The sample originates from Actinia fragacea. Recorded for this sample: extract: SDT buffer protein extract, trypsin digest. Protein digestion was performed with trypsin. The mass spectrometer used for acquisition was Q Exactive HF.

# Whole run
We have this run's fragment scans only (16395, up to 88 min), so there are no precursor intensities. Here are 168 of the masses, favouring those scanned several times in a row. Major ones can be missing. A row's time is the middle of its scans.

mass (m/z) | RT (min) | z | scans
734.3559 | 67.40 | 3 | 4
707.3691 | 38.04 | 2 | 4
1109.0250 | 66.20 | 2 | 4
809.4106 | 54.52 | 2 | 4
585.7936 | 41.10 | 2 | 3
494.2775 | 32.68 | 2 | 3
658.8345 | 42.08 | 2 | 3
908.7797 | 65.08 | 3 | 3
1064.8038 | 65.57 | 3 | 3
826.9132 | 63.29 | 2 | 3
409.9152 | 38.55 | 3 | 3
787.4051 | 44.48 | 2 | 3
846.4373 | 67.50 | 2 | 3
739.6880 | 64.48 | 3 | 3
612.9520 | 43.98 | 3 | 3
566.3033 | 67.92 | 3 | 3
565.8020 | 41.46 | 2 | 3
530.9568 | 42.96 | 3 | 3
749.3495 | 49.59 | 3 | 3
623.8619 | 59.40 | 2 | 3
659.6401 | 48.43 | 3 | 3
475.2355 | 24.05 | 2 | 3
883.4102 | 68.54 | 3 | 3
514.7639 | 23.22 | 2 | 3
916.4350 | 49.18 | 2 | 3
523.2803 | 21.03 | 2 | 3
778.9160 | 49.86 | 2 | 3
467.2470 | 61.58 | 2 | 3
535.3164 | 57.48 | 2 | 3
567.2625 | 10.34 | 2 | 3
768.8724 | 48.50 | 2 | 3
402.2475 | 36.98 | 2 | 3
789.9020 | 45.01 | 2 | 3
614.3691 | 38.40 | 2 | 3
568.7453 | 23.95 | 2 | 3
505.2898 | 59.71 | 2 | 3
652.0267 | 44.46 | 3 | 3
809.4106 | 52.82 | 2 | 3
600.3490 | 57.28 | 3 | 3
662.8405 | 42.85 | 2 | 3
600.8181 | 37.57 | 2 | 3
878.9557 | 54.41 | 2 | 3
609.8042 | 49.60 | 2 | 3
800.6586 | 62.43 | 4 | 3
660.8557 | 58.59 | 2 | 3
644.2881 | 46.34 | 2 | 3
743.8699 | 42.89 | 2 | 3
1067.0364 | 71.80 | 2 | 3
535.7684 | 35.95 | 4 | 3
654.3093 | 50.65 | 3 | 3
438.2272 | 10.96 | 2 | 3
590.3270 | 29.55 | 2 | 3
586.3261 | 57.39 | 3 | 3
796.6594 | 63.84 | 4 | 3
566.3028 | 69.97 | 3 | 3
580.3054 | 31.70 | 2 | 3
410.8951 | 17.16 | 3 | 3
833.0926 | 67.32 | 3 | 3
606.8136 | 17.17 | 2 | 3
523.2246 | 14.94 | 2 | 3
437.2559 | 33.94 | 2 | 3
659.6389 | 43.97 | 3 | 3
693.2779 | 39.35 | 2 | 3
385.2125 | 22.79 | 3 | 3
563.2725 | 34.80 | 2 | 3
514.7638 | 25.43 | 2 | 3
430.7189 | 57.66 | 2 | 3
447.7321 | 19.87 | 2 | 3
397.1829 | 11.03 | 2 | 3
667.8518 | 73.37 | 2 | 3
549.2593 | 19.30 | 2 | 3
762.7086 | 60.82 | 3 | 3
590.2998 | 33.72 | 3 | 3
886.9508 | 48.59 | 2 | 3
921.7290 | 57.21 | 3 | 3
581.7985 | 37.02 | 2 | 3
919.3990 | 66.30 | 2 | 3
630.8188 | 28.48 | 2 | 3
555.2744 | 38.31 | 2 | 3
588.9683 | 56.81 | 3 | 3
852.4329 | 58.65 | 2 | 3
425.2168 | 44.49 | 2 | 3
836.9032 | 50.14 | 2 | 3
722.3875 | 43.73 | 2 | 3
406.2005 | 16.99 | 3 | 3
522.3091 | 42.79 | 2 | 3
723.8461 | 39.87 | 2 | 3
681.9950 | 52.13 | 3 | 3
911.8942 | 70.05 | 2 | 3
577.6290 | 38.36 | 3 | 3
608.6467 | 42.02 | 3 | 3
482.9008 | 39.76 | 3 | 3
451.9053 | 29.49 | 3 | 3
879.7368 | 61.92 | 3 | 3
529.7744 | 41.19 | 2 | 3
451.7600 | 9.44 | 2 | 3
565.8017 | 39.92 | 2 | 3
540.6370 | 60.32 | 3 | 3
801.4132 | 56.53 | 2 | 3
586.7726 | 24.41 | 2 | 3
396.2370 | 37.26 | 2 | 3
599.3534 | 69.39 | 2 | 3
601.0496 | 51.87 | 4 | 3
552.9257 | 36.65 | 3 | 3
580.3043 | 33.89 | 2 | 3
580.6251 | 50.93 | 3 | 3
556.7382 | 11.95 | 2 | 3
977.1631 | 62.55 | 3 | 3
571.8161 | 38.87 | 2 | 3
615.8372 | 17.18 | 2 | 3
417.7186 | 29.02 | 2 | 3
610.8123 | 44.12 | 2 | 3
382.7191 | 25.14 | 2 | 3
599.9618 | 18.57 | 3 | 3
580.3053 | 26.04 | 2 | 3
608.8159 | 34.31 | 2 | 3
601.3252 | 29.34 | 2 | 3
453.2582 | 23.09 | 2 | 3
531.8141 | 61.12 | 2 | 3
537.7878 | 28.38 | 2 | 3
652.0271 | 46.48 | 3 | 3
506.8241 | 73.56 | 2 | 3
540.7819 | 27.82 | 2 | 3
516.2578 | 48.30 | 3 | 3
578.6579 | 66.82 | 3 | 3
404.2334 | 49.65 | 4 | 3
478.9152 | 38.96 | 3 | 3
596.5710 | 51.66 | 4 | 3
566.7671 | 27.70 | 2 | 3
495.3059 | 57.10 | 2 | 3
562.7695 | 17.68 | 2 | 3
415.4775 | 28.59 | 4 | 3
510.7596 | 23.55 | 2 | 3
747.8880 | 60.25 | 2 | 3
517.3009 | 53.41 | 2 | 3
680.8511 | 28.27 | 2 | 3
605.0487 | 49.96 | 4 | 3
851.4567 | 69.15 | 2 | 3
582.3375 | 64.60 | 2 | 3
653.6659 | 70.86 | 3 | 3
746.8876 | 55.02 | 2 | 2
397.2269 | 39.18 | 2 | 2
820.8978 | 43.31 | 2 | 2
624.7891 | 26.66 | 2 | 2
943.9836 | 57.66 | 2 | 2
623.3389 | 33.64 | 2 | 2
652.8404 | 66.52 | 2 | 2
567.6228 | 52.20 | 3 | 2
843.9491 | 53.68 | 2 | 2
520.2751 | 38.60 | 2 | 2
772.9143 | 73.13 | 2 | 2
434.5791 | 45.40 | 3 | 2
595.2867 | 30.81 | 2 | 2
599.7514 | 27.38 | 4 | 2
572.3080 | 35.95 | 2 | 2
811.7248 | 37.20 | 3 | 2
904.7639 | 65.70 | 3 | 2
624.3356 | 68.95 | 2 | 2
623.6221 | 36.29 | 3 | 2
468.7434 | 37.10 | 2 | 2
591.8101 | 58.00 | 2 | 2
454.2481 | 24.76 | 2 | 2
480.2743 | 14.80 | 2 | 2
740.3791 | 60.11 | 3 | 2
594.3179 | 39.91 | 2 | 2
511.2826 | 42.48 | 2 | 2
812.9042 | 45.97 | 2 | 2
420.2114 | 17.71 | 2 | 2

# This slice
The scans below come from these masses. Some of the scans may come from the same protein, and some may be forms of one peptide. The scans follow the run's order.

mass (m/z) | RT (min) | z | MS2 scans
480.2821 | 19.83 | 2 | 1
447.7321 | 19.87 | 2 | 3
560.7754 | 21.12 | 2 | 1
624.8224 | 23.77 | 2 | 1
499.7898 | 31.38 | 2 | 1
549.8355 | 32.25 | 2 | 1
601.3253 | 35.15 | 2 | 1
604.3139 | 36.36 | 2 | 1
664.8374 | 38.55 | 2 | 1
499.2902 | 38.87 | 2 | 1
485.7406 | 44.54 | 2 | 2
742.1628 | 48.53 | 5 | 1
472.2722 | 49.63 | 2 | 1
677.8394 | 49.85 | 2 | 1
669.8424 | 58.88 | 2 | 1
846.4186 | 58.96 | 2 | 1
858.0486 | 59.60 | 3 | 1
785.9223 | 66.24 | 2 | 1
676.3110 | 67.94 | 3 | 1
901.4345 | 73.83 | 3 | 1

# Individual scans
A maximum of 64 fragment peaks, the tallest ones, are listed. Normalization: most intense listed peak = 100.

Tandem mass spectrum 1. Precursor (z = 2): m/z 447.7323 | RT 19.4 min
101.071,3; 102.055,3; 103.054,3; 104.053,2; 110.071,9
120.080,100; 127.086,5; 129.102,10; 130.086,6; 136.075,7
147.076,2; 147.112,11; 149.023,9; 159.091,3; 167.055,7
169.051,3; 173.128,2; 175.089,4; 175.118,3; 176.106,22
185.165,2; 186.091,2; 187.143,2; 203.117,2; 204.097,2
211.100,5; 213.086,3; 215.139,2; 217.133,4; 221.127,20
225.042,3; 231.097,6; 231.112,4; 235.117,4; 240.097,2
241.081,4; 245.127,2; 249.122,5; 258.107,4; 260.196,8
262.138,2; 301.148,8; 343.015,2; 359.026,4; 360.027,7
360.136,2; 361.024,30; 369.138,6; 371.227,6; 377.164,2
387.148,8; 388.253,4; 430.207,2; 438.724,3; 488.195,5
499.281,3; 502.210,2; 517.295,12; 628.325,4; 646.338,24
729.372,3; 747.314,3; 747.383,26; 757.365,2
Ions assigned:
147.112  y1
260.196  y2
388.253  y3
517.295  y4
646.338  y5
249.122  b2
129.102  y1-H2O
130.086  y1-NH3
371.227  y3-NH3
499.281  y4-H2O
628.325  y5-H2O
231.112  b2-H2O
221.127  a2
438.724  prec-H2O²⁺
240.097  int. EQ-H2O
258.107  int. EQ
369.138  int. EEQ-H2O
387.148  int. EEQ
101.071  immonium Q
102.055  immonium E
120.080  immonium F
Proposed sequence: TFEEQLK
Confidence in the match: 95%
Next best: none close

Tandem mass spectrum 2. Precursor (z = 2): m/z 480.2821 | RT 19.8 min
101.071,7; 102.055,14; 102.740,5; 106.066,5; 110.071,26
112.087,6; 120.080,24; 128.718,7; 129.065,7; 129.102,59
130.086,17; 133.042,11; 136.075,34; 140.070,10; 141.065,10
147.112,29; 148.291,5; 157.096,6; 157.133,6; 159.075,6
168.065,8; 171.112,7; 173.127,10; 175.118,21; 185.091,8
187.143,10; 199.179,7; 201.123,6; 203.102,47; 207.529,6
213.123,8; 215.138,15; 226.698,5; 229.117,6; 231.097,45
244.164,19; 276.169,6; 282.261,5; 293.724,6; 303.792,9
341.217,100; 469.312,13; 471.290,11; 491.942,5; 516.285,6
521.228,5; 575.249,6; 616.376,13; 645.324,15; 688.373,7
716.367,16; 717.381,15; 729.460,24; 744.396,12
Ions assigned:
147.112  y1
244.164  y2
341.217  y3
469.312  y4
616.376  y5
729.460  y6
231.097  b2
129.102  y1-H2O
130.086  y1-NH3
203.102  a2
276.169  int. FK
102.055  immonium E
120.080  immonium F
Proposed sequence: TEIFKPPK
Confidence in the match: 99%
Next best: none close

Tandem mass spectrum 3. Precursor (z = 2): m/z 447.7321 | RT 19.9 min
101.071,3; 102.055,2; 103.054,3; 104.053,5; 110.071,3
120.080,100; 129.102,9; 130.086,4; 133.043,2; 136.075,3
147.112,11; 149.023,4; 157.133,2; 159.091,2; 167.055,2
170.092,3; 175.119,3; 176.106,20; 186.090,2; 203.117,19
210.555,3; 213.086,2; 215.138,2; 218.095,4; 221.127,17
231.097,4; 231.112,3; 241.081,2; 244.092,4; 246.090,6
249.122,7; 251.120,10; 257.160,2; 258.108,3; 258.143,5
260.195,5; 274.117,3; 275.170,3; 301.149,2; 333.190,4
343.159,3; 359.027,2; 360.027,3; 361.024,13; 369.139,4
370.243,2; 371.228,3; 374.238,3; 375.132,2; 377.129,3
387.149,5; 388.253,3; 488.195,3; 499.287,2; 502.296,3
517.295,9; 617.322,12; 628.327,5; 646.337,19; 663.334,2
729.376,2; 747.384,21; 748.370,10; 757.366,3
The same precursor as scan 1. Recurring here: that scan's b2, y1, y2, y3, y4 and y5.
Ions assigned:
147.112  y1
260.195  y2
388.253  y3
517.295  y4
646.337  y5
249.122  b2
129.102  y1-H2O
130.086  y1-NH3
370.243  y3-H2O
371.228  y3-NH3
499.287  y4-H2O
628.327  y5-H2O
231.112  b2-H2O
221.127  a2
258.108  int. EQ
369.139  int. EEQ-H2O
387.149  int. EEQ
101.071  immonium Q
102.055  immonium E
120.080  immonium F
Proposed sequence: TFEEQLK
Confidence in the match: 95%
Next best: none close

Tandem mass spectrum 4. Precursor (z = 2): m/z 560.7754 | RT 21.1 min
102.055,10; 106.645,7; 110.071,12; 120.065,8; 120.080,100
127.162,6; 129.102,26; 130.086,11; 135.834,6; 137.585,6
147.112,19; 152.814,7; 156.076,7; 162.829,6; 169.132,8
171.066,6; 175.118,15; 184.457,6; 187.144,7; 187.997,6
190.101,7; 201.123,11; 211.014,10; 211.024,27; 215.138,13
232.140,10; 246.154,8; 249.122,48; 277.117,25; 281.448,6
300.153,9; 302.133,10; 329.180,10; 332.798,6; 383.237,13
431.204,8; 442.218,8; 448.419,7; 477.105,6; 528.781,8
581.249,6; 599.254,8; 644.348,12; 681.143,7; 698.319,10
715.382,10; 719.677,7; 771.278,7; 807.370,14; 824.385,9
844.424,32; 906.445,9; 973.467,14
Ions assigned:
147.112  y1
383.237  y3
644.348  y5
715.382  y6
844.424  y7
973.467  y8
277.117  b2
129.102  y1-H2O
130.086  y1-NH3
249.122  a2
102.055  immonium E
110.071  immonium H
120.080  immonium F
Proposed sequence: FEEAFNHVK
Confidence in the match: 99%
Next best: none close

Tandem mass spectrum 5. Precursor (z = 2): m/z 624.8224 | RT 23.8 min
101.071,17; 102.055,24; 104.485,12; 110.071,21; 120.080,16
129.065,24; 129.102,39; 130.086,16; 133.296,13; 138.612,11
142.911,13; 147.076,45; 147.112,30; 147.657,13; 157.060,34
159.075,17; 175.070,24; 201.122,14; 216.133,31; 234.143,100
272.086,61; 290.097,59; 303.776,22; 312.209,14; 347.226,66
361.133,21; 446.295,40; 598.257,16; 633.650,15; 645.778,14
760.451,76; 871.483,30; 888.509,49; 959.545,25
Ions assigned:
147.112  y1
234.143  y2
347.226  y3
446.295  y4
760.451  y7
888.509  y8
959.545  y9
175.070  b2
290.097  b3
361.133  b4
129.102  y1-H2O
130.086  y1-NH3
216.133  y2-H2O
871.483  y8-NH3
157.060  b2-H2O
272.086  b3-H2O
147.076  a2
201.122  int. SL
101.071  immonium Q
Proposed sequence: SSDAQNSLVISK
Confidence in the match: 99%
Next best: none close

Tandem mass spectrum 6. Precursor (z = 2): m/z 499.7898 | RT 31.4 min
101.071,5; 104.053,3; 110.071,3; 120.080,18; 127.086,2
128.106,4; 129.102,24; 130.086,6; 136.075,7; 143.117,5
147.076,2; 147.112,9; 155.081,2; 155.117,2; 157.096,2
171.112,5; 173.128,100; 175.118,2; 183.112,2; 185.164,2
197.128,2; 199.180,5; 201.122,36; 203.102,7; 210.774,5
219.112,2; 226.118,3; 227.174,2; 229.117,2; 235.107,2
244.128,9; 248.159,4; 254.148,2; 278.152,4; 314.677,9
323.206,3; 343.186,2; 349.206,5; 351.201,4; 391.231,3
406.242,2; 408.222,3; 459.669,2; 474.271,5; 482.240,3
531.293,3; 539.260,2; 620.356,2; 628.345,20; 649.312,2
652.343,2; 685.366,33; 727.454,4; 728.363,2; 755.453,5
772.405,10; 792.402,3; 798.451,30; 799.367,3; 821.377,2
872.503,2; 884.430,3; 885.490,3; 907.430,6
Ions assigned:
147.112  y1
278.152  y2
474.271  y4
531.293  y5
628.345  y6
314.677  y6²⁺
685.366  y7
343.186  y7²⁺
798.451  y8
201.122  b2
129.102  y1-H2O
130.086  y1-NH3
183.112  b2-H2O
173.128  a2
127.086  int. GP-CO
143.117  int. IG-CO
155.081  int. GP
171.112  int. IG
197.128  int. PV
254.148  int. GPV
351.201  int. PGPV
482.240  int. PGPVM
104.053  immonium M
Proposed sequence: TVIGPGPVMK
Confidence in the match: 99%
Next best: none close

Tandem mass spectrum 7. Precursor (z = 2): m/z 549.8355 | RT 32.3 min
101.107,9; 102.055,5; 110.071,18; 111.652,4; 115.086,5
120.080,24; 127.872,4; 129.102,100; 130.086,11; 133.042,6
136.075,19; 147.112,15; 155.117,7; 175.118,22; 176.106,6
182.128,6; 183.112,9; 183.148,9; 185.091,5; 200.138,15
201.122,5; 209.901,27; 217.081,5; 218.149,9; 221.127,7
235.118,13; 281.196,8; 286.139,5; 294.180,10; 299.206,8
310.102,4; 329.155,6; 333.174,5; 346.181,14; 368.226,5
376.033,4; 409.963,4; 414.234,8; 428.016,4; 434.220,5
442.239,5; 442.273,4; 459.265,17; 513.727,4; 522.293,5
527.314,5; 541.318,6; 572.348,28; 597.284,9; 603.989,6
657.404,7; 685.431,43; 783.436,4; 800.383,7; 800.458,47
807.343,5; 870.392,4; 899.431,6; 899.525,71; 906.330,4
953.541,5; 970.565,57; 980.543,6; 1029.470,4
Ions assigned:
175.118  y1
346.181  y4
459.265  y5
572.348  y6
685.431  y7
970.565  y10
414.234  b4
527.314  b5
329.155  y4-NH3
442.239  y5-NH3
953.541  y10-NH3
101.107  a1
541.318  prec-NH3²⁺
286.139  int. DLG
Proposed sequence: KDLGIIIGGGR
Confidence in the match: 95%
Next best: none close

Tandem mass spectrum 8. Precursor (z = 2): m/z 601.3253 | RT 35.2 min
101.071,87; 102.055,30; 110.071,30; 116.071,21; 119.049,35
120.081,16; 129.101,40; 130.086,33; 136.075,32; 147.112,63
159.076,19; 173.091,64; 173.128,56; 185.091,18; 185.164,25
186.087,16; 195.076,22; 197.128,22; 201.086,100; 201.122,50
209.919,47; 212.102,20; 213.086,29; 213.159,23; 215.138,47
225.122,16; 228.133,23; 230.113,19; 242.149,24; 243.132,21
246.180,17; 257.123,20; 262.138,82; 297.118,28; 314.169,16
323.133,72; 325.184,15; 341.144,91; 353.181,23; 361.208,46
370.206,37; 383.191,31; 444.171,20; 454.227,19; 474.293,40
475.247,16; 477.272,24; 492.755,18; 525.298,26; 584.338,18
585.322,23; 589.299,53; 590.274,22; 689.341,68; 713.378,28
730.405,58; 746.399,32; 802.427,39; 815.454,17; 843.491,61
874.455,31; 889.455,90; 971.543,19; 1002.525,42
Ions assigned:
147.112  y1
262.138  y2
361.208  y3
474.293  y4
730.405  y6
843.491  y7
971.543  y8
129.101  y1-H2O
130.086  y1-NH3
584.338  y5-H2O
585.322  y5-NH3
713.378  y6-NH3
477.272  y8-H2O²⁺
213.086  b2-H2O
341.144  b3-H2O
454.227  b4-H2O
102.055  a1
370.206  int. QLQ
101.071  immonium Q
Proposed sequence: ETQLQQIVDK
Confidence in the match: 99%
Next best: none close

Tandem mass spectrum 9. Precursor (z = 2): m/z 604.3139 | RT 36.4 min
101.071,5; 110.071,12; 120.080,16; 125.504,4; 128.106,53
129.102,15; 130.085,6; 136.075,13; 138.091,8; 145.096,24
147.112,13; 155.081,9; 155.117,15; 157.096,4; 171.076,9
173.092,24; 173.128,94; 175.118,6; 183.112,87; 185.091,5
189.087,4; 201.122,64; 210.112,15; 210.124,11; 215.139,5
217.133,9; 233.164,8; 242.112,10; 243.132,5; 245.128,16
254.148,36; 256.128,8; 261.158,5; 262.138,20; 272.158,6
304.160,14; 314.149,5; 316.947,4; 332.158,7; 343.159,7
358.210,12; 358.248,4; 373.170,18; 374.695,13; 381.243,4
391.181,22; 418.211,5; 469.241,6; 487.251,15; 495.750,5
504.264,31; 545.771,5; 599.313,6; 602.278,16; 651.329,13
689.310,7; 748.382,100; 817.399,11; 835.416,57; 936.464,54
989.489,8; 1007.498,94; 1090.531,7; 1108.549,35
Ions assigned: -
Proposed sequence: no peptide assigned

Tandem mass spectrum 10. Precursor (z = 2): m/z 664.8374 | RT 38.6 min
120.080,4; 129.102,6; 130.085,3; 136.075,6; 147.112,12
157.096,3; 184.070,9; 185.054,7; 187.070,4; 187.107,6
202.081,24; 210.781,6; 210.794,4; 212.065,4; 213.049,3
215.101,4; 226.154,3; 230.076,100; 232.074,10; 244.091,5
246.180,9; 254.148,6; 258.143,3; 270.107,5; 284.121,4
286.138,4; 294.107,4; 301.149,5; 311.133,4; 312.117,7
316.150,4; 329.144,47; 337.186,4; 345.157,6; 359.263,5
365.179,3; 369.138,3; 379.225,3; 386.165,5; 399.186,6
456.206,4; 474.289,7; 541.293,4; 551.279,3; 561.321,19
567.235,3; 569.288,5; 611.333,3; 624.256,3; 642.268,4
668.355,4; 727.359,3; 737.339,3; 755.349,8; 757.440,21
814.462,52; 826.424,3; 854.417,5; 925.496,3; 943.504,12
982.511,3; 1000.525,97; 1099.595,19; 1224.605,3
Ions assigned:
147.112  y1
246.180  y2
359.263  y3
474.289  y4
561.321  y5
757.440  y7
379.225  y7²⁺
814.462  y8
943.504  y9
1000.525  y10
1099.595  y11
230.076  b2
329.144  b3
386.165  b4
129.102  y1-H2O
130.085  y1-NH3
925.496  y9-H2O
982.511  y10-H2O
541.293  y11-H2O²⁺
212.065  b2-H2O
213.049  b2-NH3
311.133  b3-H2O
312.117  b3-NH3
369.138  b4-NH3
202.081  a2
301.149  a3
157.096  int. VG
187.070  int. GE
187.107  int. VS
215.101  int. DV
244.091  int. GEG
254.148  int. GPV
284.121  int. EGP
286.138  int. VGE
316.150  int. SDI
399.186  int. PVSD
611.333  int. PVSDIV
Proposed sequence: NDVGEGPVSDIVK
Confidence in the match: 99%
Next best: none close

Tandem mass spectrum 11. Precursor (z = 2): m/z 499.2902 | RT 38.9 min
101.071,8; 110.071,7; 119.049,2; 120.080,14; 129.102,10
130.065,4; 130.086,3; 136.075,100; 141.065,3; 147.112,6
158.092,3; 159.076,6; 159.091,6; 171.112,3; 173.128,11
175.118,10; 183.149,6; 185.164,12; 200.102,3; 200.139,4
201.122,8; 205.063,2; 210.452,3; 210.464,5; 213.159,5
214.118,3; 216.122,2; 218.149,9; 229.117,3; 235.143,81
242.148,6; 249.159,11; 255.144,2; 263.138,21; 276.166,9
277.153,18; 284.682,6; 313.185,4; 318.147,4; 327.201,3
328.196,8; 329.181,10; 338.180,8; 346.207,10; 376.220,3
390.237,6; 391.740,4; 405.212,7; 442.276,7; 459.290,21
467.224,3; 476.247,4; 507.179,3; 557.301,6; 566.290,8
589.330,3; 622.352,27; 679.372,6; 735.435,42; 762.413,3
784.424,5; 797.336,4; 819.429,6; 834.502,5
Ions assigned:
147.112  y1
218.149  y2
346.207  y3
459.290  y4
622.352  y5
735.435  y6
834.502  y7
263.138  b2
376.220  b3
129.102  y1-H2O
130.086  y1-NH3
200.139  y2-H2O
201.122  y2-NH3
328.196  y3-H2O
329.181  y3-NH3
762.413  b6-H2O
235.143  a2
185.164  int. VI-CO
200.102  int. QA
213.159  int. VI
242.148  int. LQ
249.159  int. IY-CO
277.153  int. IY
313.185  int. LQA
390.237  int. IYL
405.212  int. YLQ
476.247  int. YLQA
101.071  immonium Q
136.075  immonium Y
Proposed sequence: YVIYLQAK
Confidence in the match: 99%
Next best: none close

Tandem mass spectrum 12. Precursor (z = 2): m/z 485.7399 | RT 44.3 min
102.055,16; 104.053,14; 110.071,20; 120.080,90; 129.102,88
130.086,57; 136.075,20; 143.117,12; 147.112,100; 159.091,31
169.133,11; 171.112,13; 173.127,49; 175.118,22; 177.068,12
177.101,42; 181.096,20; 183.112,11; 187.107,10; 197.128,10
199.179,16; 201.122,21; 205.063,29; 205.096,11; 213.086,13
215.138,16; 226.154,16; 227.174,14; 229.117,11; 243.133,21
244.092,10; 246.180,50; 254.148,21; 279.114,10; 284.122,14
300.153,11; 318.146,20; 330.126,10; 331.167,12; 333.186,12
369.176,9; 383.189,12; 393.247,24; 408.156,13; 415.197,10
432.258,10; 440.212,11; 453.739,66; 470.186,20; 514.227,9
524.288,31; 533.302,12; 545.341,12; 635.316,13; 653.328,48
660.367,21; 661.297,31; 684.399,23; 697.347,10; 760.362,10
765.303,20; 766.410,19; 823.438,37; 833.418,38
Ions assigned:
147.112  y1
246.180  y2
393.247  y3
524.288  y4
653.328  y5
766.410  y6
823.438  y7
205.063  b2
318.146  b3
129.102  y1-H2O
130.086  y1-NH3
635.316  y5-H2O
254.148  b3-CH4SO
383.189  b4-CH4SO
514.227  b5-CH4SO
661.297  b6-CH4SO
760.362  b7-CH4SO
177.068  a2
453.739  prec-CH4SO²⁺
300.153  int. GLE
408.156  int. EMF
102.055  immonium E
104.053  immonium M
120.080  immonium F
Proposed sequence: M[+15.9949]GLEMFVK
Confidence in the match: 99%
Next best: none close

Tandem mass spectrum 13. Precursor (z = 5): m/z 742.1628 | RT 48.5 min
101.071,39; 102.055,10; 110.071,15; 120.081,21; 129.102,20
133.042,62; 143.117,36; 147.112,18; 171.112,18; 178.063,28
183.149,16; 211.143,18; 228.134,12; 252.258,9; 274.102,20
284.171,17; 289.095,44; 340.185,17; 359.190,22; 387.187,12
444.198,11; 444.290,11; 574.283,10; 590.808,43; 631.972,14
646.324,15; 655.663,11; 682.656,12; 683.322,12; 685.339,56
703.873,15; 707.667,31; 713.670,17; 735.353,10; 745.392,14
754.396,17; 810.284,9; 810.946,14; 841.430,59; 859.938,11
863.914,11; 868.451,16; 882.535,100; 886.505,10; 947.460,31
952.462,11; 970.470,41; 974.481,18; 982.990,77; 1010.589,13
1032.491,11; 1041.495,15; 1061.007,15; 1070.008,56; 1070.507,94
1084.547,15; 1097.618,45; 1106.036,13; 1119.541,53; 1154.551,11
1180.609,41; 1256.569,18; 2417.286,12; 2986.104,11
Ions assigned:
147.112  y1
284.171  y2
444.198  y3
685.339  y6
841.430  y8
970.470  y9
1180.609  y11
590.808  y11²⁺
171.112  b2
947.460  b17²⁺
631.972  b17³⁺
1041.495  b19²⁺
1070.008  b20²⁺
713.670  b20³⁺
1119.541  b21²⁺
129.102  y1-H2O
952.462  y9-H2O
646.324  y12-NH3²⁺
1032.491  b19-H2O²⁺
1061.007  b20-H2O²⁺
143.117  a2
228.134  int. VGA
340.185  int. PLE
101.071  immonium Q
102.055  immonium E
110.071  immonium H
120.081  immonium F
133.042  immonium C(cam)
1070.507  b20²⁺+i
Proposed sequence: GLEEHKPVAMFITHSESSTGVC[+57.0215]QPLEGVGALC[+57.0215]HK isolated at M+1
Confidence in the match: 85%
Next best: GLEEHKPVAMFITHSESSTGVC[+57.0215]Q[+0.9840]PLEGVGALC[+57.0215]HK (prob. 5%)
Either deamidation, or the instrument picked a heavier isotope.

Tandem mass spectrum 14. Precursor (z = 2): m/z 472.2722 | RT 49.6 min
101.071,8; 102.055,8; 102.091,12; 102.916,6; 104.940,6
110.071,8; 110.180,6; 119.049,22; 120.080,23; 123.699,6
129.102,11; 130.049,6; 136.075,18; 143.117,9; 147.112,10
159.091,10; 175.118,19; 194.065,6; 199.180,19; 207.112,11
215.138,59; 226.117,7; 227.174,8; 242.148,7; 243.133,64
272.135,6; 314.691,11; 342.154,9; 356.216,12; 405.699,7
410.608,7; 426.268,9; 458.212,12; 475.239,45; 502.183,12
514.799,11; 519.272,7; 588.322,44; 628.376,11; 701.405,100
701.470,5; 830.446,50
Ions assigned:
175.118  y1
475.239  y3
588.322  y4
701.405  y5
830.446  y6
243.133  b2
356.216  b3
272.135  y2-NH3
458.212  y3-NH3
215.138  a2
199.180  int. LI-CO
227.174  int. LI
102.055  immonium E
159.091  immonium W
Proposed sequence: IELIWNR
Confidence in the match: 99%
Next best: none close

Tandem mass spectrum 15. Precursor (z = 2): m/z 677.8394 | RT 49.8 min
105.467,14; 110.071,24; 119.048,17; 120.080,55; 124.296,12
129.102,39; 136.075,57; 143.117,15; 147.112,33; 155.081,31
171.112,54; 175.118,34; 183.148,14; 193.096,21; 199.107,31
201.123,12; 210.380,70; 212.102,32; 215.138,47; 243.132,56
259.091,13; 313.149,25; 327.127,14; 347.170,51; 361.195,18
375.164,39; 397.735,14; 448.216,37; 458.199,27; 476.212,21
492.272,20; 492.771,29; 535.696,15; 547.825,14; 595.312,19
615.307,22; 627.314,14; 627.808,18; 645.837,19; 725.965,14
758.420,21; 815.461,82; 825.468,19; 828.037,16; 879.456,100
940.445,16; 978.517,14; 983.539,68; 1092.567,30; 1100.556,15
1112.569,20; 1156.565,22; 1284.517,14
Ions assigned:
147.112  y1
879.456  y7
1156.565  y10
627.314  y11²⁺
199.107  b2
313.149  b4
476.212  b5
129.102  y1-H2O
815.461  y7-CH4SO
1092.567  y10-CH4SO
595.312  y11-CH4SO²⁺
458.199  b5-H2O
171.112  a2
448.216  a5
645.837  prec-CH4SO²⁺
212.102  int. PGG
375.164  int. PGGY
120.080  immonium F
136.075  immonium Y
Proposed sequence: TPGGYPLEFM[+15.9949]VK
Confidence in the match: 90%
Next best: none close

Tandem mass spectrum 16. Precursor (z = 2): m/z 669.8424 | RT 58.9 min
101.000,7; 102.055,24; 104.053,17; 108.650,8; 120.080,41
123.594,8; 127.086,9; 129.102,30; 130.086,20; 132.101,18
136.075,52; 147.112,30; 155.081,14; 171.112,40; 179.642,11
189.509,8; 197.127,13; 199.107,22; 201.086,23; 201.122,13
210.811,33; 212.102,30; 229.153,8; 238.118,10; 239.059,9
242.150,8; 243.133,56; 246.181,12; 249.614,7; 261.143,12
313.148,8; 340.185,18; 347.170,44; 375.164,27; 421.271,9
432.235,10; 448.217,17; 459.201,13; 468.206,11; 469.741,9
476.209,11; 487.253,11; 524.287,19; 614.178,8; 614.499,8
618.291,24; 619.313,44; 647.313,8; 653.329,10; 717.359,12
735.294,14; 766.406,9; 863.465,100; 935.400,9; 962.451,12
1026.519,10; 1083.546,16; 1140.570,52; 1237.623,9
Against scan 15, the neutral mass is about 15.99 Da lighter. Shared peaks include scan 15's b2, b4, b5 and y1. Moved by the same mass, divided by the ion's charge: scan 15's y7 to 863.465, y10 to 1140.570, y11²⁺ to 619.313.
Ions assigned:
147.112  y1
246.181  y2
524.287  y4
653.329  y5
766.406  y6
863.465  y7
432.235  y7²⁺
1026.519  y8
1083.546  y9
1140.570  y10
1237.623  y11
619.313  y11²⁺
199.107  b2
313.148  b4
476.209  b5
962.451  b9
129.102  y1-H2O
130.086  y1-NH3
229.153  y2-NH3
238.118  b3-H2O
171.112  a2
448.217  a5
127.086  int. PG-CO
155.081  int. PG
212.102  int. PGG
243.133  int. LE
340.185  int. PLE
375.164  int. PGGY
487.253  int. PLEF
618.291  int. PLEFM
717.359  int. PLEFMV
102.055  immonium E
104.053  immonium M
120.080  immonium F
136.075  immonium Y
Proposed sequence: TPGGYPLEFMVK
Confidence in the match: 99%
Next best: none close

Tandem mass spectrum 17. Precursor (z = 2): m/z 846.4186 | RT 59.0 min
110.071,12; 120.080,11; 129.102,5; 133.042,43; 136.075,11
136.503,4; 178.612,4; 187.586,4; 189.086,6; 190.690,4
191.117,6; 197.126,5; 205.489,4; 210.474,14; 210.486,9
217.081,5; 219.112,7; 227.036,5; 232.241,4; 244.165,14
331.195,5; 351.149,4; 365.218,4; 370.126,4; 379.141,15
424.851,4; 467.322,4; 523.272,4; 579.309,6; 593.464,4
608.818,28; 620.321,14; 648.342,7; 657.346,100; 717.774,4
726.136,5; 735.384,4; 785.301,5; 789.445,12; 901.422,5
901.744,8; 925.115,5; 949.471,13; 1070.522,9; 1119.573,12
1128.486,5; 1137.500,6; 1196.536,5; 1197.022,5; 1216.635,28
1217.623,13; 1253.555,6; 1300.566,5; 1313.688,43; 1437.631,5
Ions assigned:
244.165  y2
331.195  y3
579.309  y5
789.445  y7
949.471  y8
1119.573  y10
1216.635  y11
608.818  y11²⁺
1313.688  y12
657.346  y12²⁺
219.112  b2
379.141  b3
129.102  y1-H2O
523.272  y9-NH3²⁺
648.342  y12-H2O²⁺
1196.536  b11-H2O
191.117  a2
351.149  a3
365.218  int. PPGI
120.080  immonium F
133.042  immonium C(cam)
Proposed sequence: FAC[+57.0215]PPGIC[+57.0215]PITFSPK
Confidence in the match: 99%
Next best: none close

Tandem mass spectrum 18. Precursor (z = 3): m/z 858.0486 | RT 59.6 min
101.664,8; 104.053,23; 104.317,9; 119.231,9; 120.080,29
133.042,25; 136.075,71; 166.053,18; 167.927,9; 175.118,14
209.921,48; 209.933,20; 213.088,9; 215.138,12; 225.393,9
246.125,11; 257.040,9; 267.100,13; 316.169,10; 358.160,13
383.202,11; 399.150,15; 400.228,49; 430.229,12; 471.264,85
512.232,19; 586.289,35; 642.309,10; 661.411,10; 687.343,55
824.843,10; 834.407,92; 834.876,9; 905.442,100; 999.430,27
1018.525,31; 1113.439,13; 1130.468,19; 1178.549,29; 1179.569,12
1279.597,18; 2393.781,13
Ions assigned:
175.118  y1
400.228  y3
471.264  y4
586.289  y5
687.343  y6
834.407  y7
905.442  y8
1018.525  y9
1178.549  y10
1279.597  y11
358.160  b3
642.309  b6
999.430  b10
1130.468  b11
383.202  y3-NH3
1113.439  b11-NH3
215.138  a2
104.053  immonium M
120.080  immonium F
133.042  immonium C(cam)
136.075  immonium Y
Proposed sequence: IEDANVNDGAMYTC[+57.0215]IAFTDAPQR
Confidence in the match: 90%
Next best: none close

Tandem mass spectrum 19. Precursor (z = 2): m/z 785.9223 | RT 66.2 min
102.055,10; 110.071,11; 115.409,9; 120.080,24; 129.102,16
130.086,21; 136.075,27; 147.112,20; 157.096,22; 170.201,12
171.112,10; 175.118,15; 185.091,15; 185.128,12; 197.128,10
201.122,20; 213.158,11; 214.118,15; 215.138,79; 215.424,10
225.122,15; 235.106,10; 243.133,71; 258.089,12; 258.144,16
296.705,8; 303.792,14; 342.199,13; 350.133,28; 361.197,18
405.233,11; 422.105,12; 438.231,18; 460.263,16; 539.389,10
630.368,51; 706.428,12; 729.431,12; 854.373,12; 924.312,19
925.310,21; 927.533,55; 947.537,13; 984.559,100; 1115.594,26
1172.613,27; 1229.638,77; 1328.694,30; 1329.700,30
Ions assigned:
175.118  y1
361.197  y2
460.263  y3
630.368  y5
729.431  y6
927.533  y8
984.559  y9
1115.594  y10
1172.613  y11
1229.638  y12
1328.694  y13
243.133  b2
342.199  b3
225.122  b2-H2O
438.231  b5-H2O
102.055  a1
215.138  a2
129.102  int. VG-CO
157.096  int. VG
171.112  int. GL
201.122  int. TV
213.158  int. IV
214.118  int. VGG
258.144  int. TVG
1329.700  y13+i
Proposed sequence: EIVGGMGPTVGLVWR
Confidence in the match: 99%
Next best: none close

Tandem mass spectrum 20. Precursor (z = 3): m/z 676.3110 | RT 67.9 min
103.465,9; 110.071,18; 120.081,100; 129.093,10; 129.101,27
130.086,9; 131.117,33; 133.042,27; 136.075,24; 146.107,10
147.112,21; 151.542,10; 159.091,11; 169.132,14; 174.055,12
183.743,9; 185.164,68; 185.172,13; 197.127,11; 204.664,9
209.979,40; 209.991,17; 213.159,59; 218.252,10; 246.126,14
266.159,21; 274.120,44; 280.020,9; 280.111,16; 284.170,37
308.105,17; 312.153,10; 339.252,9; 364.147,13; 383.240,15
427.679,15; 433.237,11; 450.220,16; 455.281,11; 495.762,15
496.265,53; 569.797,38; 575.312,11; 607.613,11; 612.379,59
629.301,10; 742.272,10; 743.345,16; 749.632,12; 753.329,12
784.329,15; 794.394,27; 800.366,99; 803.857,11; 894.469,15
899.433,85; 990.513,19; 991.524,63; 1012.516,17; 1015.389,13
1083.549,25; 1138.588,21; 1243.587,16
Ions assigned:
147.112  y1
284.170  y2
383.240  y3
629.301  y5
743.345  y6
800.366  y7
899.433  y8
450.220  y8²⁺
1012.516  y9
1083.549  y10
1243.587  y11
803.857  y14²⁺
274.120  b2
784.329  b6
1015.389  b8
129.101  y1-H2O
130.086  y1-NH3
266.159  y2-H2O
246.126  a2
364.147  int. FSE
110.071  immonium H
120.081  immonium F
133.042  immonium C(cam)
Proposed sequence: IC[+57.0215]FSEFC[+57.0215]AIVGNMDVHK
Confidence in the match: 99%
Next best: none close

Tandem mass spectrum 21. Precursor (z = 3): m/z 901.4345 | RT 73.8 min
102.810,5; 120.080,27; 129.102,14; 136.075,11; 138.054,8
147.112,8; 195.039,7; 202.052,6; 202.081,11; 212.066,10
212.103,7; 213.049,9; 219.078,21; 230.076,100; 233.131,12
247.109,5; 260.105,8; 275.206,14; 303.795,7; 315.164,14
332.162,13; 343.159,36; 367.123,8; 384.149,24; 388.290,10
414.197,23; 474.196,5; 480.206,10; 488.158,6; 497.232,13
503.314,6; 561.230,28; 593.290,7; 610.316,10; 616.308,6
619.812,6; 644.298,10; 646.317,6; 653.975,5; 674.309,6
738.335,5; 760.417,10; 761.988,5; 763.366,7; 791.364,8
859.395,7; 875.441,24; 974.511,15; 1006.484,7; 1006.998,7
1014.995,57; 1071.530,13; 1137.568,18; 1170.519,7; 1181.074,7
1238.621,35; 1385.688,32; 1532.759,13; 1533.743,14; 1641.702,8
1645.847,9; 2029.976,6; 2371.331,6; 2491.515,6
Ions assigned:
147.112  y1
275.206  y2
388.290  y3
503.314  y4
760.417  y6
875.441  y7
974.511  y8
1137.568  y9
1238.621  y10
619.812  y10²⁺
1385.688  y11
1532.759  y12
1645.847  y13
1014.995  y17²⁺
1071.530  y18²⁺
230.076  b2
343.159  b3
414.197  b4
561.230  b5
674.309  b6
129.102  y1-H2O
1006.484  y17-NH3²⁺
212.066  b2-H2O
213.049  b2-NH3
497.232  b5-CH4SO
610.316  b6-CH4SO
202.081  a2
315.164  a3
646.317  a6
212.103  int. PN
219.078  int. AM[+15.9949]
332.162  int. IAM[+15.9949]
384.149  int. PNGD
488.158  int. DQED
644.298  int. PNGDLF
120.080  immonium F
136.075  immonium Y
Proposed sequence: DNIAM[+15.9949]LPNGDLFFTYVDQEDIKK
Confidence in the match: 90%
Next best: none close

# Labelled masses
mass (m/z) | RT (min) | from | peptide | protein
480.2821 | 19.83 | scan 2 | TEIFKPPK | Fibronectin type III domain-containing protein-like (A0A6P8GZP3)
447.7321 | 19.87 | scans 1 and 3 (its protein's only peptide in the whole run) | TFEEQLK | Uncharacterized protein LOC116287425 (A0A6P8HBT9) (rests on one peptide)
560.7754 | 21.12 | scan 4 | FEEAFNHVK | Alanine--glyoxylate aminotransferase (A0A6P8ICF4)
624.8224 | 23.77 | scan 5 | SSDAQNSLVISK | Fibronectin type III domain-containing protein-like (A0A6P8GZP3)
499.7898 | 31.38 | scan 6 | TVIGPGPVMK | Fibronectin type III domain-containing protein-like (A0A6P8GZP3)
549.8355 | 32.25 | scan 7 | KDLGIIIGGGR | Disks large homolog 5-like (A0A6P8I660)
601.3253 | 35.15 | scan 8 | ETQLQQIVDK | Calcineurin subunit B type 1 (A0A6P8HR40)
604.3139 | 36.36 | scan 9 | unknown | -
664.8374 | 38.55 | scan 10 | NDVGEGPVSDIVK | Fibronectin type III domain-containing protein-like (A0A6P8GZP3)
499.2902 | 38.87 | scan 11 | YVIYLQAK | Fibronectin type III domain-containing protein-like (A0A6P8GZP3)
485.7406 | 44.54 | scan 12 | M[+15.9949]GLEMFVK | Alanine--glyoxylate aminotransferase (A0A6P8ICF4)
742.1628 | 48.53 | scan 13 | GLEEHKPVAMFITHSESSTGVC[+57.0215]QPLEGVGALC[+57.0215]HK isolated at M+1 | Alanine--glyoxylate aminotransferase (A0A6P8ICF4)
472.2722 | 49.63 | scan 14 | IELIWNR | Fibronectin type III domain-containing protein-like (A0A6P8GZP3)
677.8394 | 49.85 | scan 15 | TPGGYPLEFM[+15.9949]VK | Fibronectin type III domain-containing protein-like (A0A6P8GZP3)
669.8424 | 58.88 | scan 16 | TPGGYPLEFMVK | Fibronectin type III domain-containing protein-like (A0A6P8GZP3)
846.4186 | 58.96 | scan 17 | FAC[+57.0215]PPGIC[+57.0215]PITFSPK | Alanine--glyoxylate aminotransferase (A0A6P8ICF4)
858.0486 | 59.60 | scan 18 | IEDANVNDGAMYTC[+57.0215]IAFTDAPQR | Fibronectin type III domain-containing protein-like (A0A6P8GZP3)
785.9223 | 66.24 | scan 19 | EIVGGMGPTVGLVWR | Alanine--glyoxylate aminotransferase (A0A6P8ICF4)
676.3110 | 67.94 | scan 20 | IC[+57.0215]FSEFC[+57.0215]AIVGNMDVHK | Calcineurin subunit B type 1 (A0A6P8HR40)
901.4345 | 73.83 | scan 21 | DNIAM[+15.9949]LPNGDLFFTYVDQEDIKK | Fibronectin type III domain-containing protein-like (A0A6P8GZP3)

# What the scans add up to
- Scans 2, 5, 6, 10, 11, 14, 15, 16, 18 and 21: 9 peptides of Fibronectin type III domain-containing protein-like (LOC116286544, A0A6P8GZP3, Actinia tenebrosa). These scans cover residues 180-202, 489-500, 532-539, 594-616, 816-828, 853-859, 1022-1039 and 1075-1086 of its 1283 residues.
- Scans 4, 12, 13, 17 and 19: 5 peptides of Alanine--glyoxylate aminotransferase (LOC116300507, A0A6P8ICF4, Actinia tenebrosa). These scans cover residues 146-179, 215-229, 309-316, 351-365 and 385-393 of its 396 residues.
- Scans 8 and 20: 2 peptides of Calcineurin subunit B type 1 (LOC116295216, A0A6P8HR40, Actinia tenebrosa). These scans cover residues 126-135 and 148-164 of its 170 residues.